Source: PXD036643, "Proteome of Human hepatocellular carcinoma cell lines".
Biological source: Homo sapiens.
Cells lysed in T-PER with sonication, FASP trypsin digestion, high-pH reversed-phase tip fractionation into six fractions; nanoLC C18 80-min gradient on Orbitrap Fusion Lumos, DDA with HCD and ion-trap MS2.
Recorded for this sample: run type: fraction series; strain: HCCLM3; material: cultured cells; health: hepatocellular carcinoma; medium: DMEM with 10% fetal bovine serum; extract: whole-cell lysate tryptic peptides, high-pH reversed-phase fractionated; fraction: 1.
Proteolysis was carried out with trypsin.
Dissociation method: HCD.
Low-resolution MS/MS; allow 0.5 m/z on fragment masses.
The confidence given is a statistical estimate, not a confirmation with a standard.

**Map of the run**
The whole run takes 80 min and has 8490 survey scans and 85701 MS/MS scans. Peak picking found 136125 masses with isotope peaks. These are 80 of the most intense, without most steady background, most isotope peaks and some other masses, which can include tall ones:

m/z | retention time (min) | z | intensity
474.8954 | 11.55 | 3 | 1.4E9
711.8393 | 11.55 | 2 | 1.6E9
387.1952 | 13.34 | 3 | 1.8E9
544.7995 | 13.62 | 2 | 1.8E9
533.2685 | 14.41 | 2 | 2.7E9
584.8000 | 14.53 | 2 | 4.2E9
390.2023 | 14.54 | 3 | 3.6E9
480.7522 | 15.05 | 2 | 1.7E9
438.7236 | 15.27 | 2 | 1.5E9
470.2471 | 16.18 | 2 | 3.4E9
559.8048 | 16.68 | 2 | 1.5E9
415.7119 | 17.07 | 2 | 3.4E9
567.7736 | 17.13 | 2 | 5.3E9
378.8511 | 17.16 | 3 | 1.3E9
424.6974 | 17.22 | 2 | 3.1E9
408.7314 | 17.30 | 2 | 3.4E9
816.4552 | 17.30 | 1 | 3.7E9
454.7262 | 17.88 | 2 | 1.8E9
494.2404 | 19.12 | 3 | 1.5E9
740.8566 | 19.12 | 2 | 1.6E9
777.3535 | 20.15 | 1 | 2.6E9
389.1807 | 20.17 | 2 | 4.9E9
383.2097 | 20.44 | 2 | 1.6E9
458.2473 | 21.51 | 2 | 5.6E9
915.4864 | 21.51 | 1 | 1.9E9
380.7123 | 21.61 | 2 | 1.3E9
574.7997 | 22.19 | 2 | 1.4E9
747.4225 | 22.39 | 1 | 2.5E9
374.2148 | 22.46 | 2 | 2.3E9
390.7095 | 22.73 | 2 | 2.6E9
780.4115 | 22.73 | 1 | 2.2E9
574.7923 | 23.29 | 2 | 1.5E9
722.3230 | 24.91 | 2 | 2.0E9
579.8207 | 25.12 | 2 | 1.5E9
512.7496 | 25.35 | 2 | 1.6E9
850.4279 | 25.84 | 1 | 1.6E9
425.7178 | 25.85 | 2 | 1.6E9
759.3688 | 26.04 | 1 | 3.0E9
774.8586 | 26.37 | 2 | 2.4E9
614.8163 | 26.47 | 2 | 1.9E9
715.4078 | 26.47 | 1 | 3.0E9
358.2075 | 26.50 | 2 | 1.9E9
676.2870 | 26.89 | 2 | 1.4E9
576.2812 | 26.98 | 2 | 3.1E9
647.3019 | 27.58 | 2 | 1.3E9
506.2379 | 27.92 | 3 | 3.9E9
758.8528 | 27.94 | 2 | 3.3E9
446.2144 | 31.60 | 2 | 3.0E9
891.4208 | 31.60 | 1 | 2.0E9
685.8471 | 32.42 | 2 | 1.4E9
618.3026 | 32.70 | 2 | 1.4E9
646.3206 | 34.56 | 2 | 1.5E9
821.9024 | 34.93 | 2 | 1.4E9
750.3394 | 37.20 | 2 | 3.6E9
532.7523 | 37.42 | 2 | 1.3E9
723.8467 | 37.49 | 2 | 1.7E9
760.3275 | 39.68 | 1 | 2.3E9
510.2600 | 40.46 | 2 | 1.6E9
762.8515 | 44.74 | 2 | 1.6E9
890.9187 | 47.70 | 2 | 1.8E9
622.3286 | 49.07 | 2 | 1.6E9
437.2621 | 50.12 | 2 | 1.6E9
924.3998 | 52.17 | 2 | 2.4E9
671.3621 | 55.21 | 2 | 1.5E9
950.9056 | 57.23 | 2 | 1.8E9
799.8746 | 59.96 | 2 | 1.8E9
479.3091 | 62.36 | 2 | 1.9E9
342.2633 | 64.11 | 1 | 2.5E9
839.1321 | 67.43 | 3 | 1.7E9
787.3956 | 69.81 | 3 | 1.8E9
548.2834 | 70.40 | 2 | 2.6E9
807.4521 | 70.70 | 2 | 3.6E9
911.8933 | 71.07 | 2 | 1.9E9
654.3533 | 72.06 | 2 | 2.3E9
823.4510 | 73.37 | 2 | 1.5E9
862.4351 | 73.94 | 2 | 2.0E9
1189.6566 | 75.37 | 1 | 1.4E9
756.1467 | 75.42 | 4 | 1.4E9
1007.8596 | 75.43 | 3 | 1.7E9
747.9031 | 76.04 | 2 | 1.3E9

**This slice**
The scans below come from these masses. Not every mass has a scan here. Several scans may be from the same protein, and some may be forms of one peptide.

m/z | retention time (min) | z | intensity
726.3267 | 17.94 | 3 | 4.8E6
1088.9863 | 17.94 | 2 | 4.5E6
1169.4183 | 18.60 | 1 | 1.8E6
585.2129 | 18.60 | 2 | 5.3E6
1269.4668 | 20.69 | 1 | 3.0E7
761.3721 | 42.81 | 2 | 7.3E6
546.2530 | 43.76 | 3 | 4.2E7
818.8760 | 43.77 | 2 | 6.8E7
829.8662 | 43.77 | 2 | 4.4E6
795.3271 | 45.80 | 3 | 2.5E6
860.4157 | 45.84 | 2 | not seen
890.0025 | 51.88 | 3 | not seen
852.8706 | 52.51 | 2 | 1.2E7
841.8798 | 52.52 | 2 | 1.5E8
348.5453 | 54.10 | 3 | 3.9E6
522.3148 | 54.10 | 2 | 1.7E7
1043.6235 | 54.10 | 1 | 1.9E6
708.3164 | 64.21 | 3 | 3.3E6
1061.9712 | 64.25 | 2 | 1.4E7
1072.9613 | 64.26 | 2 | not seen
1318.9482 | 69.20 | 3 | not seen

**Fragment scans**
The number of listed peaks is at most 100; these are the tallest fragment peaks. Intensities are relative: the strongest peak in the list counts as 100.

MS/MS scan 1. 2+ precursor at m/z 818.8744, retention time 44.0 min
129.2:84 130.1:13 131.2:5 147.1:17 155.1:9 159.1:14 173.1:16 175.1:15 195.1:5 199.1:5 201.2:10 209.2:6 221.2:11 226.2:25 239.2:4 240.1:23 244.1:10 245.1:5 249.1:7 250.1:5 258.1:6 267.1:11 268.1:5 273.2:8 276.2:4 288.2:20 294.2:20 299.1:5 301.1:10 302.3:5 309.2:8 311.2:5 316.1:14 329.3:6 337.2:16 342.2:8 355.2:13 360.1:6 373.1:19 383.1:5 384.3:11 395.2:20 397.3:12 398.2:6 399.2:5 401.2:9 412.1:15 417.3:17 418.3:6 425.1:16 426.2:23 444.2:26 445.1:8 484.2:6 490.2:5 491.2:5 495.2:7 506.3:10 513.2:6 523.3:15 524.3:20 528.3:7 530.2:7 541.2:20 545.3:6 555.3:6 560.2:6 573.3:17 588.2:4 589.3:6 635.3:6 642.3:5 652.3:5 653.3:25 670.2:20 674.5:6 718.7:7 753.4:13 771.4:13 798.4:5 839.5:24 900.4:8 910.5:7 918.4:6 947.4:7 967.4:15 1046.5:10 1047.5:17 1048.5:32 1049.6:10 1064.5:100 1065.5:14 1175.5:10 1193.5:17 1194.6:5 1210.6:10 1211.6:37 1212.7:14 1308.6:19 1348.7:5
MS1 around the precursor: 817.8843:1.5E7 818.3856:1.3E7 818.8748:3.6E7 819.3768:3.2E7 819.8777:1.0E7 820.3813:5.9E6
Annotation:
ion	m/z
y9	1064.5
y1-H2O	129.2
b4	444.2
y5	653.3
y6	839.5
b4-H2O	426.2
b6	670.2
y4	524.3
y2	294.2
y3	395.2
y11	1308.6
y1	147.1
b5	573.3
y10	1193.5
y9-NH3	1047.5
a2	173.1
y8	967.4
immonium W	159.1
y9 iso1	1065.5
y9-H2O	1046.5
b2	201.2
y10-H2O	1175.5
y4-H2O	506.3
a3	301.1
b4 iso1	445.1
y7	910.5
b5-H2O	555.3
y5-H2O	635.3
b3	329.3
a5	545.3
b3-H2O	311.2
b8	798.4
a6	642.3
b6-H2O	652.3
y10 iso1	1194.6
y2-H2O	276.2
Candidates: {"AEKDEPGAWEETFK": "99%"}
From: Neutral alpha-glucosidase AB (GANAB, Q14697)

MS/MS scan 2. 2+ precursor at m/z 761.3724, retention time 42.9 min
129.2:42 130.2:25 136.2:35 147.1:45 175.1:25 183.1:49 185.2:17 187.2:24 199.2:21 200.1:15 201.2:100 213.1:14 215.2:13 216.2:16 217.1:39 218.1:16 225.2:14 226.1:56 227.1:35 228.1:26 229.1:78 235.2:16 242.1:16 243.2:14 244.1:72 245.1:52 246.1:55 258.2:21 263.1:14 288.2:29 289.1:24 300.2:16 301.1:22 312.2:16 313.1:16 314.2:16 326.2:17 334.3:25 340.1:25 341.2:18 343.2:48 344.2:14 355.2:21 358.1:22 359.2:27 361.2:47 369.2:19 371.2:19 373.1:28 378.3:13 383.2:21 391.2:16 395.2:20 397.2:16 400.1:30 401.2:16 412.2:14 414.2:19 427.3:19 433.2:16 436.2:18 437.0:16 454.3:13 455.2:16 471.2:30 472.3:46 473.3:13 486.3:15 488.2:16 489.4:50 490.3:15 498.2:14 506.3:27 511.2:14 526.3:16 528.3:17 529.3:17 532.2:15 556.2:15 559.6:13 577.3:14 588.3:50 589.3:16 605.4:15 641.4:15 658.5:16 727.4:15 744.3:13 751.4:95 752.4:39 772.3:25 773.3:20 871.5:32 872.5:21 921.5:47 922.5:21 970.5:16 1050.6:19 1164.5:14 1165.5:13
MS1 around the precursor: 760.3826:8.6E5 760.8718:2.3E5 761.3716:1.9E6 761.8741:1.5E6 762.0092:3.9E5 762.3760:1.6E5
Annotation:
ion	m/z
a2	201.2
y6	751.4
b2	229.1
y2	246.1
y4	489.4
y5	588.3
y3-H2O	343.2
y8	921.5
y3	361.2
b4	472.3
y1	147.1
y1-H2O	129.2
immonium Y	136.2
y4-H2O	471.2
b3-H2O	340.1
b3	358.1
y8 iso1	922.5
y9	1050.6
b4-NH3	455.2
y5 iso1	589.3
y4 iso1	490.3
y10	1164.5
b4 iso1	473.3
b4-H2O	454.3
Candidates: {"LDENEGIYVQDVK": "99%"}
From: Major vault protein (MVP, Q14764)

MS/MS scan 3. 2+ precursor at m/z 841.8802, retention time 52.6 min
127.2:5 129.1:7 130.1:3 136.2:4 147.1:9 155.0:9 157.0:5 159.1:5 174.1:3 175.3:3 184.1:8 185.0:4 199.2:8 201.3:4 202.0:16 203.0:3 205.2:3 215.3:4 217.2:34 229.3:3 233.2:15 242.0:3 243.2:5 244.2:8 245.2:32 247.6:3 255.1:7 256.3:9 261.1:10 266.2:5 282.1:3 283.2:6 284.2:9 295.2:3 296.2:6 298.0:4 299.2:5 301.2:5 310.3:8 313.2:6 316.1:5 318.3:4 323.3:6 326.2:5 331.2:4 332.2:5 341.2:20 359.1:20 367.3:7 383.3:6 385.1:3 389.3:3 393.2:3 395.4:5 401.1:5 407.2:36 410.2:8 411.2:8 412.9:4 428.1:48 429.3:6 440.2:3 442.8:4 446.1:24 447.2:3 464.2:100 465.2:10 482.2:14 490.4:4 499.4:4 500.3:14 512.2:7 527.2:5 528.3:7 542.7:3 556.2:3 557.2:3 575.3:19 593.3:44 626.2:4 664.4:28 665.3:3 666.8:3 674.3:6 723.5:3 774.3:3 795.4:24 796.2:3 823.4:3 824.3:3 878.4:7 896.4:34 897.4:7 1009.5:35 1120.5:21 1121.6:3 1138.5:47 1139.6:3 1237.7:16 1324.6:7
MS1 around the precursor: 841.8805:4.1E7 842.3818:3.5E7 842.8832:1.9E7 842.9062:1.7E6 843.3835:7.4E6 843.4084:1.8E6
Annotation:
ion	m/z
y4	464.2
b4-H2O	428.1
y10	1138.5
y5	593.3
y3	407.2
y9	1009.5
y8	896.4
a2	217.2
b2	245.2
y6	664.4
b4	446.1
y7	795.4
y10-H2O	1120.5
b3	359.1
b3-H2O	341.2
y5-H2O	575.3
y11	1237.7
y4 iso1	465.2
y1	147.1
y2	310.3
y12	1324.6
y8-H2O	878.4
y1-H2O	129.1
y8 iso1	897.4
b5-NH3	528.3
b6	674.3
b5-H2O	527.2
immonium Y	136.2
a3	331.2
y10 iso1	1139.6
y6 iso1	665.3
y10-H2O iso1	1121.6
y7 iso1	796.2
Candidates: {"DENSVELTMAEGPYK": "99%"}
From: Neutral alpha-glucosidase AB (GANAB, Q14697)

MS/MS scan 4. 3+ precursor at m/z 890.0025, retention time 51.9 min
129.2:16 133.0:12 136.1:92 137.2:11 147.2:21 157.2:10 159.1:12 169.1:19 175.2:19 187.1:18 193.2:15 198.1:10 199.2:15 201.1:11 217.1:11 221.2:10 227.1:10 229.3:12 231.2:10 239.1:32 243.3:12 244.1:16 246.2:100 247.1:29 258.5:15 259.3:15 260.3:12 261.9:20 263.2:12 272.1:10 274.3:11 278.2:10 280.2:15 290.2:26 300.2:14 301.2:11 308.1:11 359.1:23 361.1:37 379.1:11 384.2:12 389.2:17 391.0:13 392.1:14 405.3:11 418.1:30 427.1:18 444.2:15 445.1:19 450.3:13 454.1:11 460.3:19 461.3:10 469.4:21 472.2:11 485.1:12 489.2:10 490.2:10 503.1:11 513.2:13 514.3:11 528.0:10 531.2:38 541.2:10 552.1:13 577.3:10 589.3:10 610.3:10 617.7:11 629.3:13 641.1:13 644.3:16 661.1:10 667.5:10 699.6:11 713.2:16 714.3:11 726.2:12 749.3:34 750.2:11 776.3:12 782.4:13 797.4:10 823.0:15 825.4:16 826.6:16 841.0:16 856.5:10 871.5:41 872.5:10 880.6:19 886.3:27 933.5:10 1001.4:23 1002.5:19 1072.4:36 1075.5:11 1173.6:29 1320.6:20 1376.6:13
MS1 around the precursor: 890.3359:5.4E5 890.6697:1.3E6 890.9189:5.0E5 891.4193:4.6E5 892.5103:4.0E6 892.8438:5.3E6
Annotation:
ion	m/z
y2	246.2
immonium Y	136.1
y3	361.1
y9	1072.4
y6	749.3
y10	1173.6
y7	886.3
y11	1320.6
y4	460.3
y1	175.2
b2-H2O	169.1
b2	187.1
b4-H2O	389.2
b3	244.1
a2	159.1
y6 iso1	750.2
y5	589.3
b5-H2O	490.2
y11++	661.1
b7	797.4
y14++	856.5
Candidates: {"EGGYTC[Carbamidomethyl]EC[Carbamidomethyl]FEDFTGEHC[Carbamidomethyl]EVDAR": "99%"}
From: Cadherin EGF LAG seven-pass G-type receptor 1 (CELSR1, Q9NYQ6)

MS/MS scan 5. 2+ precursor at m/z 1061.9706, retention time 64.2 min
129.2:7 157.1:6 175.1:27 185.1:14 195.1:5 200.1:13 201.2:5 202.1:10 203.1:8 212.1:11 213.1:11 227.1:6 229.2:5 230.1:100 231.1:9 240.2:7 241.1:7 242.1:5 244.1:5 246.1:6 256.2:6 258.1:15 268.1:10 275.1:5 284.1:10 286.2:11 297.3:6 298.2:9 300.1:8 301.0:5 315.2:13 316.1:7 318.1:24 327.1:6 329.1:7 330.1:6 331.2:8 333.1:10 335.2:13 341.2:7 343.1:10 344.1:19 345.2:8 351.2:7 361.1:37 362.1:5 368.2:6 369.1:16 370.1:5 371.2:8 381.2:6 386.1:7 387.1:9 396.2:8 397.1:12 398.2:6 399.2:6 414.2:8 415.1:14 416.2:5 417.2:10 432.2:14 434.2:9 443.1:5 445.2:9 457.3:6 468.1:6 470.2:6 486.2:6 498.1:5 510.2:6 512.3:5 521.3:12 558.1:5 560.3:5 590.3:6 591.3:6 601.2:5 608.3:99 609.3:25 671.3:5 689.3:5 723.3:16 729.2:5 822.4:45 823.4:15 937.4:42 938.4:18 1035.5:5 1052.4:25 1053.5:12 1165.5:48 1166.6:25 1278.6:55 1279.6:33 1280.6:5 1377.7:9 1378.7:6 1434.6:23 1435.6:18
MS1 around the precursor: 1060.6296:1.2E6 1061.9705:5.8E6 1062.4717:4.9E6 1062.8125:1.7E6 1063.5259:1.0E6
Annotation:
ion	m/z
b2	230.1
y5	608.3
y11	1278.6
y10	1165.5
y7	822.4
y8	937.4
b3	361.1
y11 iso1	1279.6
y1	175.1
y5 iso1	609.3
y9	1052.4
y10 iso1	1166.6
y2-NH3	318.1
y13	1434.6
b3-NH3	344.1
y13 iso1	1435.6
y8 iso1	938.4
y6	723.3
y7 iso1	823.4
b4-NH3	415.1
b4	432.2
y2	335.2
y4	521.3
b2-NH3	213.1
b2-H2O	212.1
b3-H2O	343.1
a3	333.1
a2	202.1
y3-NH3	417.2
y3	434.2
y12	1377.7
b4-H2O	414.2
y5-H2O	590.3
y1-H2O	157.1
y12 iso1	1378.7
b3 iso1	362.1
b5	560.3
b6	689.3
b7-NH3	729.2
b6-H2O	671.3
Candidates: {"DNMAQEGVILDDVDSSVC[Carbamidomethyl]R": "99%"}
From: N-terminal Xaa-Pro-Lys N-methyltransferase 1 (NTMT1, Q9BV86)

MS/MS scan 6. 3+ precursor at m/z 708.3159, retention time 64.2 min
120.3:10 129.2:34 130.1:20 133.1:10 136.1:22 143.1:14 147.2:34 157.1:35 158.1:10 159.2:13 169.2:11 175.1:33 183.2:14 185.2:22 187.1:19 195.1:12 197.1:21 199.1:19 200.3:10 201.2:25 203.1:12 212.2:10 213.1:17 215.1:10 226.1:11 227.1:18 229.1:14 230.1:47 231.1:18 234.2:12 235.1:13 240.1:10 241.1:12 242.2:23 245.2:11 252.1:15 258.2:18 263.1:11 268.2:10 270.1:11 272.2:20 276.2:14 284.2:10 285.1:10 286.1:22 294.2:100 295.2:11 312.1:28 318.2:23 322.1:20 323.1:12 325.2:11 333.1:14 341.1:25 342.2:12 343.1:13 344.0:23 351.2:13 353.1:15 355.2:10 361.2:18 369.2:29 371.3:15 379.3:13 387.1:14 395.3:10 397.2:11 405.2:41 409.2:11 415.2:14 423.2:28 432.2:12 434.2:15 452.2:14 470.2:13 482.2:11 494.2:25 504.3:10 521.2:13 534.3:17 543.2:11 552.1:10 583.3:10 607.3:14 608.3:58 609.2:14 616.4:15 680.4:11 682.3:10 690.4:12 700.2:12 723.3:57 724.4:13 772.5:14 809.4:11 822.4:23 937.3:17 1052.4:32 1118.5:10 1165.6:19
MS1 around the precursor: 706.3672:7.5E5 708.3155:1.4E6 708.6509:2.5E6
The same neutral mass as scan 5, in a different charge state and at about the same time. Recurring here: scan 5's y3, y4, y5, y6, y7, y8, y9 and y10.
Annotation:
ion	m/z
y5	608.3
y6	723.3
b2	230.1
y1-H2O	157.1
y1	175.1
y9	1052.4
y7	822.4
y10	1165.6
b3	361.2
y8	937.3
b2-NH3	213.1
y3	434.2
y5 iso1	609.2
b4-NH3	415.2
a3	333.1
y6 iso1	724.4
y4	521.2
b3-H2O	343.1
b4	432.2
b5-NH3	543.2
y10++	583.3
Candidates: {"DNMAQEGVILDDVDSSVC[Carbamidomethyl]R": "99%"}
From: N-terminal Xaa-Pro-Lys N-methyltransferase 1 (NTMT1, Q9BV86)

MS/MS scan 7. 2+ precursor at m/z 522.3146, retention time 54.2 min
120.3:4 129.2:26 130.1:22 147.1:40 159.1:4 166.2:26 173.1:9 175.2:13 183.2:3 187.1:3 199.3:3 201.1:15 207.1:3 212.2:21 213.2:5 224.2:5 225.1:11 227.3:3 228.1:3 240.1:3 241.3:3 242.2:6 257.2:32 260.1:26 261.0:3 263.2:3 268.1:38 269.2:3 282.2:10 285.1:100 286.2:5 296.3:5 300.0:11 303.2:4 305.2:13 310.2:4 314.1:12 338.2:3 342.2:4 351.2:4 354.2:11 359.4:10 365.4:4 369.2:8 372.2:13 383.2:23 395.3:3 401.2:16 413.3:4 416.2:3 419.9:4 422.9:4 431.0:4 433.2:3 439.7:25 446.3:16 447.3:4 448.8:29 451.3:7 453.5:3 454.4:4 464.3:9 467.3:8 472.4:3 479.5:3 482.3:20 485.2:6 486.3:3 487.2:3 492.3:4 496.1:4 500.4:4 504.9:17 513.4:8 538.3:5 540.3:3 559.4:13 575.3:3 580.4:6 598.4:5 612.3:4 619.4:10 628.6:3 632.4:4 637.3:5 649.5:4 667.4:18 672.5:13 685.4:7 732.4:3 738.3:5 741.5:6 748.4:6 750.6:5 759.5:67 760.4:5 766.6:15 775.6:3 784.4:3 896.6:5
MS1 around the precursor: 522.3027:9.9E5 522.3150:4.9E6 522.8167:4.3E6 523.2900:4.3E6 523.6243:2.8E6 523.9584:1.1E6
Annotation:
ion	m/z
b2	285.1
y7	759.5
y1	147.1
a2	257.2
y8++	448.8
y1-H2O	129.2
y2	260.1
b6-H2O	667.4
y4	446.3
y6	672.5
y5	559.4
b3	372.2
b3-H2O	354.2
y3	359.4
b4-H2O	467.3
b6	685.4
y2-H2O	242.2
b5-H2O	580.4
y7-H2O	741.5
b4	485.2
y7 iso1	760.4
b5	598.4
y8	896.6
y4 iso1	447.3
b7	784.4
Candidates: {"FHSILSVLK": "99%"}
From: NAD(P)H-hydrate epimerase (NAXE, Q8NCW5)

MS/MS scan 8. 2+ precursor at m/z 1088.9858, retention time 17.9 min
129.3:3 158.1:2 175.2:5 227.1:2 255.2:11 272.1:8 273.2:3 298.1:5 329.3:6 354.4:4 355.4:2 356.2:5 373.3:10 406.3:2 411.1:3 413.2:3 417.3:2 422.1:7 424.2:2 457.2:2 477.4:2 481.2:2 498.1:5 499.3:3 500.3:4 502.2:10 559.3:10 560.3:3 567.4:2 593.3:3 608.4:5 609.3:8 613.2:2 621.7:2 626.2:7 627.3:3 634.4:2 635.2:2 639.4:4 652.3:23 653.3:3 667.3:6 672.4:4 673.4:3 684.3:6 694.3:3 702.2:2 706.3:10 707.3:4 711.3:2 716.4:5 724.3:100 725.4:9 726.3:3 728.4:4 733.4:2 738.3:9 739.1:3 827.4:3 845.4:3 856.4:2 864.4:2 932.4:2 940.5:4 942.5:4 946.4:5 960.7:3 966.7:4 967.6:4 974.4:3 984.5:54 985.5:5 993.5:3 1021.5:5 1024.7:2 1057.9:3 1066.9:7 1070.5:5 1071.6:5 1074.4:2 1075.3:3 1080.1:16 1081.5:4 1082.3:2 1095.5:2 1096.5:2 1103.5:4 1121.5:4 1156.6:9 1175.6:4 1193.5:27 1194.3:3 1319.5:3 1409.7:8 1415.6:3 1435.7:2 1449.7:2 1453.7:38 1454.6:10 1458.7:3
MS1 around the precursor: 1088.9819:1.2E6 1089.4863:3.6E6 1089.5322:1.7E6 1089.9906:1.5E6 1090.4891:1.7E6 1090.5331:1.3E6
Annotation: nothing assigned
Candidates: unassigned

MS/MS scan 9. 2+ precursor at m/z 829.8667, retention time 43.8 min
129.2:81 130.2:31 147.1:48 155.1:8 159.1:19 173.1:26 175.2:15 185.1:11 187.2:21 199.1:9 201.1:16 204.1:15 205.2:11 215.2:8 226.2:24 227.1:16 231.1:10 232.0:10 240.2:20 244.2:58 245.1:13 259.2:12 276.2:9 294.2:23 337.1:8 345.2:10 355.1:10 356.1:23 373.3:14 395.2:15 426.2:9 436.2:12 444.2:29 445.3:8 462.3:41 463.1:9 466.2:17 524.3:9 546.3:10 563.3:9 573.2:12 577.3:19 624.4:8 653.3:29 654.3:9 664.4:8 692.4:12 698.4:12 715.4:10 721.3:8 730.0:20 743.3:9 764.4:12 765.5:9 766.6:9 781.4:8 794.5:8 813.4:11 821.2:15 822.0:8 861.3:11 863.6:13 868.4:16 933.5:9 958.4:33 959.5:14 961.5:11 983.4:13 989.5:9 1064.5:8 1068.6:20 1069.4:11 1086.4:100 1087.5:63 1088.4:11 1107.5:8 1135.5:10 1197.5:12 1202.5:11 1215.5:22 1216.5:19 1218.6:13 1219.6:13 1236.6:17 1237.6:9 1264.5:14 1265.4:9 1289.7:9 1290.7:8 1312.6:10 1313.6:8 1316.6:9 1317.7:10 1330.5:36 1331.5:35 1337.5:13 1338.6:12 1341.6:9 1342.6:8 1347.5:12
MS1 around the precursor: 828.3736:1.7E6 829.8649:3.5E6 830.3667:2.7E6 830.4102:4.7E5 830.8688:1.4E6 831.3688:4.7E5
Compared with scan 1, this peptide measures about 21.98 Da heavier. The peaks in common include scan 1's b2, b4, b5, y1, y2, y3 and y4. Moved by the same mass: that scan's y6 to 861.3, y8 to 989.5, y9 to 1086.4, y10 to 1215.5, y11 to 1330.5.
Annotation:
ion	m/z
y9	1086.4
y1-H2O	129.2
y9 iso1	1087.5
y1	147.1
y11	1330.5
y11 iso1	1331.5
b6-NH3	653.3
b4	444.2
a2	173.1
y2	294.2
y10	1215.5
y12++	730.0
y10 iso1	1216.5
immonium W	159.1
b2	201.1
y3	395.2
b11	1264.5
y10-H2O	1197.5
b5	573.2
b12-H2O	1347.5
y6	861.3
y11-H2O	1312.6
b10	1135.5
y4	524.3
y8	989.5
b4-H2O	426.2
b6-NH3 iso1	654.3
b11 iso1	1265.4
y13++	794.5
y11-H2O iso1	1313.6
b4 iso1	445.3
Candidates: {"AEKDEPGAWEETFK, carrying a sodium ion in place of a proton (+21.982 Da) at an undetermined site": "90%"}
From: Neutral alpha-glucosidase AB (GANAB, Q14697)

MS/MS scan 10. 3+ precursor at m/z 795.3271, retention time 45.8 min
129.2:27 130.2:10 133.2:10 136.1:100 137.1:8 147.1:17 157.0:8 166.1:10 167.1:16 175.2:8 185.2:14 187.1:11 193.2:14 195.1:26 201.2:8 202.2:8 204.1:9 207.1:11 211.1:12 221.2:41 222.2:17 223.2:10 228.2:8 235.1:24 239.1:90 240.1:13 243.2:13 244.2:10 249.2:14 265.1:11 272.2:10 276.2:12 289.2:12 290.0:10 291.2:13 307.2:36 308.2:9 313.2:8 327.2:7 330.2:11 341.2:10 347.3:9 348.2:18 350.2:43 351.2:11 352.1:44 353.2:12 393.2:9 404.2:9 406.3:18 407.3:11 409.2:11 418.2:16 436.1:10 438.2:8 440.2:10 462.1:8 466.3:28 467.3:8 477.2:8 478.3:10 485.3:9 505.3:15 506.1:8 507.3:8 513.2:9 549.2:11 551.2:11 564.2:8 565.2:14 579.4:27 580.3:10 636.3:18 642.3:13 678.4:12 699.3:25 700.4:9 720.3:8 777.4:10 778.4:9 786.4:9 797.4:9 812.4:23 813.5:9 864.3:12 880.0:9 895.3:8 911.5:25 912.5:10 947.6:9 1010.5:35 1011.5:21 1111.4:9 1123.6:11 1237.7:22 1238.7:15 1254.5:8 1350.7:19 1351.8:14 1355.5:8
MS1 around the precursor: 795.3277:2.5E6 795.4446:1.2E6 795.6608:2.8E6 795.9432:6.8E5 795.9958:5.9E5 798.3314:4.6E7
Annotation:
ion	m/z
immonium Y	136.1
b3	350.2
b2	221.2
y2	307.2
y8	1010.5
y5	636.3
y1	147.1
y3-H2O	418.2
a2	193.2
y11++	678.4
y2-H2O	289.2
b3 iso1	351.2
y4	549.2
y3	436.1
b4	513.2
b6	786.4
y14++	880.0
y11	1355.5
y7	895.3
y10	1254.5
Candidates: {"YGEYIC[Carbamidomethyl]DKTDEDVC[Carbamidomethyl]SLEC[Carbamidomethyl]K": "99%"}
From: Probable ATP-dependent RNA helicase DDX59 (DDX59, Q5T1V6)

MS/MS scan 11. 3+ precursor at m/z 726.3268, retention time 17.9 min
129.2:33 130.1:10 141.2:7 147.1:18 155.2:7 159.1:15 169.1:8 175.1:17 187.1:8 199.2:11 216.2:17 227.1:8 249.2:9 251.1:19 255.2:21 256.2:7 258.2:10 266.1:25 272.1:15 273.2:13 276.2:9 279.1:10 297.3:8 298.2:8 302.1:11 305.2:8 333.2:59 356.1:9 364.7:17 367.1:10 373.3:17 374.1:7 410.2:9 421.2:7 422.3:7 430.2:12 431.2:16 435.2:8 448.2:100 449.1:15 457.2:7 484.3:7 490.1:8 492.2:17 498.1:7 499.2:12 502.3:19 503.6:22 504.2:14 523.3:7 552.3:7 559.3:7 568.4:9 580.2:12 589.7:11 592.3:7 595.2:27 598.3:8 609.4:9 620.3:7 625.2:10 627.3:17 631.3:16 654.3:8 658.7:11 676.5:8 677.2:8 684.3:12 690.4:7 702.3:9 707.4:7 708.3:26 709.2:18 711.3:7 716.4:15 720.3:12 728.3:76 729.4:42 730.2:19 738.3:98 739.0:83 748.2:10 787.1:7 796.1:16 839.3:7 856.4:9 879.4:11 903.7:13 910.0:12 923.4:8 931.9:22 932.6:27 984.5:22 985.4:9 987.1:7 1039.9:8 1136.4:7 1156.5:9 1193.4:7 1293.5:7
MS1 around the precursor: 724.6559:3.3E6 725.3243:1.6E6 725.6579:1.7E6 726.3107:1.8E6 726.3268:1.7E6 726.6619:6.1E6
Annotation:
ion	m/z
y14++	738.3
y6	728.3
y6 iso1	729.4
y9	984.5
y18++	931.9
y4	502.3
y1	175.1
y3	373.3
y6++	364.7
y5	631.3
y15++	796.1
b15-H2O++	716.4
y2	272.1
a2	159.1
y17++	903.7
y11	1156.5
b7	702.3
y9 iso1	985.4
y7	856.4
y12++	654.3
y20++	1039.9
b2	187.1
b3-NH3	298.2
b2-H2O	169.1
y4-H2O	484.3
y6-NH3	711.3
y19-H2O++	987.1
b12	1193.4
Candidates: {"VSQGSKDPAEGDGAQPEETPR and a sodium ion in place of a proton (+21.982 Da), position not fixed by the fragments": "90%"}
From: Neutral alpha-glucosidase AB (GANAB, Q14697)

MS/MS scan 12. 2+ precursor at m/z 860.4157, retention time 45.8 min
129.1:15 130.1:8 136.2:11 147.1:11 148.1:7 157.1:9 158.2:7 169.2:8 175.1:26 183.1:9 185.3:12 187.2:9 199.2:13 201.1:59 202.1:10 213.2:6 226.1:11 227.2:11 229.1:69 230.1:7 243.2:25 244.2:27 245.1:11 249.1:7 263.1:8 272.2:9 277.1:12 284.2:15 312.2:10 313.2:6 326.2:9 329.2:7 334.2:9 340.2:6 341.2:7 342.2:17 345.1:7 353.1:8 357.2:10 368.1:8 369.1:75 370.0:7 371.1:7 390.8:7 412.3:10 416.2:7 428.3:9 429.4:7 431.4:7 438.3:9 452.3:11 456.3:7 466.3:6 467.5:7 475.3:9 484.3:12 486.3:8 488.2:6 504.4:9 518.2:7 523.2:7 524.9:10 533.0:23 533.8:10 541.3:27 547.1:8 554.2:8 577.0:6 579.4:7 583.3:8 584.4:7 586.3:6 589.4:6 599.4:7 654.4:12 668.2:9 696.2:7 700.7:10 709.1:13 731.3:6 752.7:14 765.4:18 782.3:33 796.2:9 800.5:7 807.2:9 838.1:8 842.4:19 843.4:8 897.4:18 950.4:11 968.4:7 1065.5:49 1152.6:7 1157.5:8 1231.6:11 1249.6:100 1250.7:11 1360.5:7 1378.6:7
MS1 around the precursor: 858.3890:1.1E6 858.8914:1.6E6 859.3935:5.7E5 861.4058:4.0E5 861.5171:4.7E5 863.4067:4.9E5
Annotation:
ion	m/z
y12	1249.6
y3	369.1
b2	229.1
a2	201.1
y10	1065.5
y7	782.3
y5	541.3
y1	175.1
y8	897.4
b3	342.2
y4	484.3
y6	654.4
y12-H2O	1231.6
y12 iso1	1250.7
y9-H2O	950.4
y2	312.2
y1-H2O	157.1
y3 iso1	370.0
y13-H2O	1360.5
y13	1378.6
y9	968.4
y11	1152.6
y5-H2O	523.2
y11++	577.0
Candidates: {"DLLEPSPADQLGN[Deamidated]GHR": "98%"}
From: Ankyrin repeat and LEM domain-containing protein 2 (ANKLE2, Q86XL3)

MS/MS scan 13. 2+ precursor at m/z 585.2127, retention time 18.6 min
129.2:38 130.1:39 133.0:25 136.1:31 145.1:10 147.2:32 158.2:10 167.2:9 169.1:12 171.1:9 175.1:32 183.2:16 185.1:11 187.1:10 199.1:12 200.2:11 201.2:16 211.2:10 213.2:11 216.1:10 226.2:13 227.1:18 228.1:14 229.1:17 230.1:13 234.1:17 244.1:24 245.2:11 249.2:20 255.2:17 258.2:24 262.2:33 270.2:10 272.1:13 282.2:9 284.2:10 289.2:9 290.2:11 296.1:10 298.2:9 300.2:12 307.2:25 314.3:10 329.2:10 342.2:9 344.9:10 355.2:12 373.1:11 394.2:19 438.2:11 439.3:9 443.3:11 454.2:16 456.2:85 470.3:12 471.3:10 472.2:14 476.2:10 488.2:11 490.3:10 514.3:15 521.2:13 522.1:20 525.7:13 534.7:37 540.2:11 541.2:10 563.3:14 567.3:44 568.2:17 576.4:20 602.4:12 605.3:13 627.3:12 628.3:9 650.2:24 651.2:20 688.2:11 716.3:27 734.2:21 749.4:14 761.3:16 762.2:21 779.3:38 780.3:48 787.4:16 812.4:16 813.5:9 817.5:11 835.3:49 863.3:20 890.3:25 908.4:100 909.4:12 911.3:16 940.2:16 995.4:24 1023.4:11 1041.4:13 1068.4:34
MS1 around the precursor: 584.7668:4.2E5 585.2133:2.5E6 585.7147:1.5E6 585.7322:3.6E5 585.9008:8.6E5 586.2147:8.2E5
Annotation:
ion	m/z
y7	908.4
y1-NH3	130.1
y1-H2O	129.2
y6	779.3
y8++	534.7
y8	1068.4
b2	262.2
y1	147.2
b6	716.3
y2	307.2
b2-H2O	244.1
precursor-H2O++	576.4
b7	863.3
a2	234.1
y6-H2O	761.3
y3	454.2
y7 iso1	909.4
y2-NH3	290.2
b8	1023.4
b3-H2O	373.1
y2-H2O	289.2
y5	628.3
Candidates: {"TC[Carbamidomethyl]EESSFC[Carbamidomethyl]K and a sodium ion in place of a proton (+21.982 Da), position not fixed by the fragments": "90%"}
From: Neutral alpha-glucosidase AB (GANAB, Q14697)

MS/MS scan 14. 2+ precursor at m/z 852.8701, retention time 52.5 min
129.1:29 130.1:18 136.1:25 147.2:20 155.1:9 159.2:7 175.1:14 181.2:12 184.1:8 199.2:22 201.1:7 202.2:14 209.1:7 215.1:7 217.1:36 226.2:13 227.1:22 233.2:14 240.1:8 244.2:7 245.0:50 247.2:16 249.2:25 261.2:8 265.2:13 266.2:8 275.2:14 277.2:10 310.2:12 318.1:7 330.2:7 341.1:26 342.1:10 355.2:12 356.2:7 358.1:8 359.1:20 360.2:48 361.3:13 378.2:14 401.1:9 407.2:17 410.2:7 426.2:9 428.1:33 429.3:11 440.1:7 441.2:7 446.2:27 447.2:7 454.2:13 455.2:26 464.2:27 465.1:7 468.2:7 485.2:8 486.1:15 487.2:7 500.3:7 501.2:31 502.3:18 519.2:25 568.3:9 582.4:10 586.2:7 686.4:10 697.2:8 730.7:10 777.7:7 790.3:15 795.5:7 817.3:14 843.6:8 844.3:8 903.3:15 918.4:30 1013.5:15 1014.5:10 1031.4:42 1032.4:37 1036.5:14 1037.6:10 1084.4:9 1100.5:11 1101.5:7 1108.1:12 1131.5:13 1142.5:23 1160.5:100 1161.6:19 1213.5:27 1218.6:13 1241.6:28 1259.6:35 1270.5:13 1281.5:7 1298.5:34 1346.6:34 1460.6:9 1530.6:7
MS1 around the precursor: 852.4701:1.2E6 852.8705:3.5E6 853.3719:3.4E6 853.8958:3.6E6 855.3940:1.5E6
Compared with scan 3, this peptide measures about 21.98 Da heavier. Shared peaks include scan 3's b2, b3, b4, y1, y2, y3 and y4. Shifted by that mass: scan 3's y6 to 686.4, y7 to 817.3, y8 to 918.4, y9 to 1031.4, y10 to 1160.5.
Annotation:
ion	m/z
y10	1160.5
b2	245.0
y9	1031.4
a2	217.1
y11	1259.6
b12	1298.5
y12	1346.6
b4-H2O	428.1
y8	918.4
y1-H2O	129.1
b11 or y11-H2O	1241.6
b4	446.2
y4	464.2
b3-H2O	341.1
immonium Y	136.1
y10-H2O	1142.5
b2-H2O	227.1
b3	359.1
y1	147.2
y10 iso1	1161.6
y3	407.2
y9-H2O	1013.5
y7	817.3
a12	1270.5
y2	310.2
b4-H2O iso1	429.3
y6	686.4
y13	1460.6
a14	1530.6
y14++	795.5
b12-NH3	1281.5
y4 iso1	465.1
Candidates: {"DENSVELTMAEGPYK, carrying a sodium ion in place of a proton (+21.982 Da) at an undetermined site": "90%"}
From: Neutral alpha-glucosidase AB (GANAB, Q14697)

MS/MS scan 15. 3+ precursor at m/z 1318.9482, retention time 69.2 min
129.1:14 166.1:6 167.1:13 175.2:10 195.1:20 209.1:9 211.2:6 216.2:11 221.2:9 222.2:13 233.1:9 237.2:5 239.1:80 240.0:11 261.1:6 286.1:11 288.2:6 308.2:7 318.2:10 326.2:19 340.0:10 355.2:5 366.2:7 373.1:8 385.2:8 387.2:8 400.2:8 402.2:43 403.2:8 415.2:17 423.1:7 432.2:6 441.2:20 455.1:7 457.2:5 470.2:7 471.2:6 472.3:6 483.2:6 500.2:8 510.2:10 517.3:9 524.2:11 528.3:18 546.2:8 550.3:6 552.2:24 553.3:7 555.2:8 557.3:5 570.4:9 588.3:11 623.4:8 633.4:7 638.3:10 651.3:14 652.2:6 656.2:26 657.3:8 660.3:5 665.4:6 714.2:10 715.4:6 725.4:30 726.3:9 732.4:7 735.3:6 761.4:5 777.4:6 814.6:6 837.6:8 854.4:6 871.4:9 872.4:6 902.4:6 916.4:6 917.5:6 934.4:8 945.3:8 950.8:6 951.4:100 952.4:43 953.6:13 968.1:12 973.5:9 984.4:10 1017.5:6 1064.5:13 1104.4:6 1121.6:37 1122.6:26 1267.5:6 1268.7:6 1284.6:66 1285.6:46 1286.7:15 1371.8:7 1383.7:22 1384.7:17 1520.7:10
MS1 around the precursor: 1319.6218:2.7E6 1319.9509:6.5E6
Annotation: nothing assigned
Candidates: none found

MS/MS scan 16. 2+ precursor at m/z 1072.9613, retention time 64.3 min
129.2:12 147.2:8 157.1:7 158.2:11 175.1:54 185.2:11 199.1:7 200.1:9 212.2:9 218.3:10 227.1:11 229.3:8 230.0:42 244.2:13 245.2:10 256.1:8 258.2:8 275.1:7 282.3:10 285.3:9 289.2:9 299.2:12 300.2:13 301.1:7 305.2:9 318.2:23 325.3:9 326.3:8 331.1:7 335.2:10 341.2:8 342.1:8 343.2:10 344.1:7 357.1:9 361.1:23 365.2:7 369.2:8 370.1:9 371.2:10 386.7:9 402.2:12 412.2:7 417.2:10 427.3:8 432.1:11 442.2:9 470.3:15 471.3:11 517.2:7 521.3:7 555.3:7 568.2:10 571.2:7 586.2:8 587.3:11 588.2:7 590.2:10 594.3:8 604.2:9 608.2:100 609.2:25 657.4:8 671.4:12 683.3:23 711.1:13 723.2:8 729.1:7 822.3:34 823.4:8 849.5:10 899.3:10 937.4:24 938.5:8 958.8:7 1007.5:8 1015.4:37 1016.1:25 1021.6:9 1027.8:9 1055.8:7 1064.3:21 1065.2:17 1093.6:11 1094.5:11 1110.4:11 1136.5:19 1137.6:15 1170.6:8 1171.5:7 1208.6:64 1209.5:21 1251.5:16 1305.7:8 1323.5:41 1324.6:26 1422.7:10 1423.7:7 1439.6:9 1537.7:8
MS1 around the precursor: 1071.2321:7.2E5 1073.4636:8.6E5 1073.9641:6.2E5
Relative to scan 5, the neutral mass is about 21.98 Da heavier. Shared peaks include that scan's b4, y1, y2, y4, y5, y6, y7 and y8. Moved by the same mass: that scan's b6 to 711.1.
Annotation:
ion	m/z
y5	608.2
b11	1208.6
y1	175.1
b2	230.0
b12	1323.5
y18++	1015.4
y7	822.3
b12 iso1	1324.6
y5 iso1	609.2
y8	937.4
b3	361.1
a6	683.3
y2-NH3	318.2
b11 iso1	1209.5
b6	711.1
b4	432.1
b10	1093.6
y2	335.2
y5-H2O	590.2
y3-NH3	417.2
b13	1422.7
y6	723.2
y7 iso1	823.4
b14	1537.7
y8 iso1	938.5
y4	521.3
b13 iso1	1423.7
y1-H2O	157.1
Candidates: {"DNMAQEGVILDDVDSSVC[Carbamidomethyl]R plus a sodium ion in place of a proton (+21.982 Da), site not determined": "90%"}
From: N-terminal Xaa-Pro-Lys N-methyltransferase 1 (NTMT1, Q9BV86)

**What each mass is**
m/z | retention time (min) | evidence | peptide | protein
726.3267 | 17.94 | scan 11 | VSQGSKDPAEGDGAQPEETPR plus a sodium ion in place of a proton (+21.982 Da), site not determined | GANAB
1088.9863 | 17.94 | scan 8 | unknown | -
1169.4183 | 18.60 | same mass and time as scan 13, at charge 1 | TC[Carbamidomethyl]EESSFC[Carbamidomethyl]K, carrying a sodium ion in place of a proton (+21.982 Da) at an undetermined site | GANAB
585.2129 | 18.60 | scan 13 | TC[Carbamidomethyl]EESSFC[Carbamidomethyl]K with a sodium ion in place of a proton (+21.982 Da); the site is not settled | GANAB
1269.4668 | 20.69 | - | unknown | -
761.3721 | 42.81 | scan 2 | LDENEGIYVQDVK | MVP
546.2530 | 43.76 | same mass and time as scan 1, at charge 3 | AEKDEPGAWEETFK | GANAB
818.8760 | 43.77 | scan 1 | AEKDEPGAWEETFK | GANAB
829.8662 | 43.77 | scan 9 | AEKDEPGAWEETFK and a sodium ion in place of a proton (+21.982 Da), position not fixed by the fragments | GANAB
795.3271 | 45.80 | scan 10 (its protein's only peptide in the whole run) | YGEYIC[Carbamidomethyl]DKTDEDVC[Carbamidomethyl]SLEC[Carbamidomethyl]K | DDX59 (rests on one peptide)
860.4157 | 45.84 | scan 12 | DLLEPSPADQLGN[Deamidated]GHR | ANKLE2
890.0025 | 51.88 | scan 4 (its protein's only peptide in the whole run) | EGGYTC[Carbamidomethyl]EC[Carbamidomethyl]FEDFTGEHC[Carbamidomethyl]EVDAR | CELSR1 (rests on one peptide)
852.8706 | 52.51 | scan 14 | DENSVELTMAEGPYK with a sodium ion in place of a proton (+21.982 Da) (unlocalised) | GANAB
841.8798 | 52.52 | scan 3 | DENSVELTMAEGPYK | GANAB
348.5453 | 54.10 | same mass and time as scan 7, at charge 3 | FHSILSVLK | NAXE
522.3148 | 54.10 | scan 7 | FHSILSVLK | NAXE
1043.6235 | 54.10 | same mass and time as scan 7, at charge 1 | FHSILSVLK | NAXE
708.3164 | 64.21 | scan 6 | DNMAQEGVILDDVDSSVC[Carbamidomethyl]R | NTMT1
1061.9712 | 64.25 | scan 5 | DNMAQEGVILDDVDSSVC[Carbamidomethyl]R | NTMT1
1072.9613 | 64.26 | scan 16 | DNMAQEGVILDDVDSSVC[Carbamidomethyl]R and a sodium ion in place of a proton (+21.982 Da), position not fixed by the fragments | NTMT1
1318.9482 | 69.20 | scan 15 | unknown | -

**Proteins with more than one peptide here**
- Scans 1, 3, 9, 11, 13 and 14: 4 peptides of Neutral alpha-glucosidase AB (GANAB, Q14697). These scans cover residues 40-48, 134-148, 186-206 and 218-231 of its 944 residues.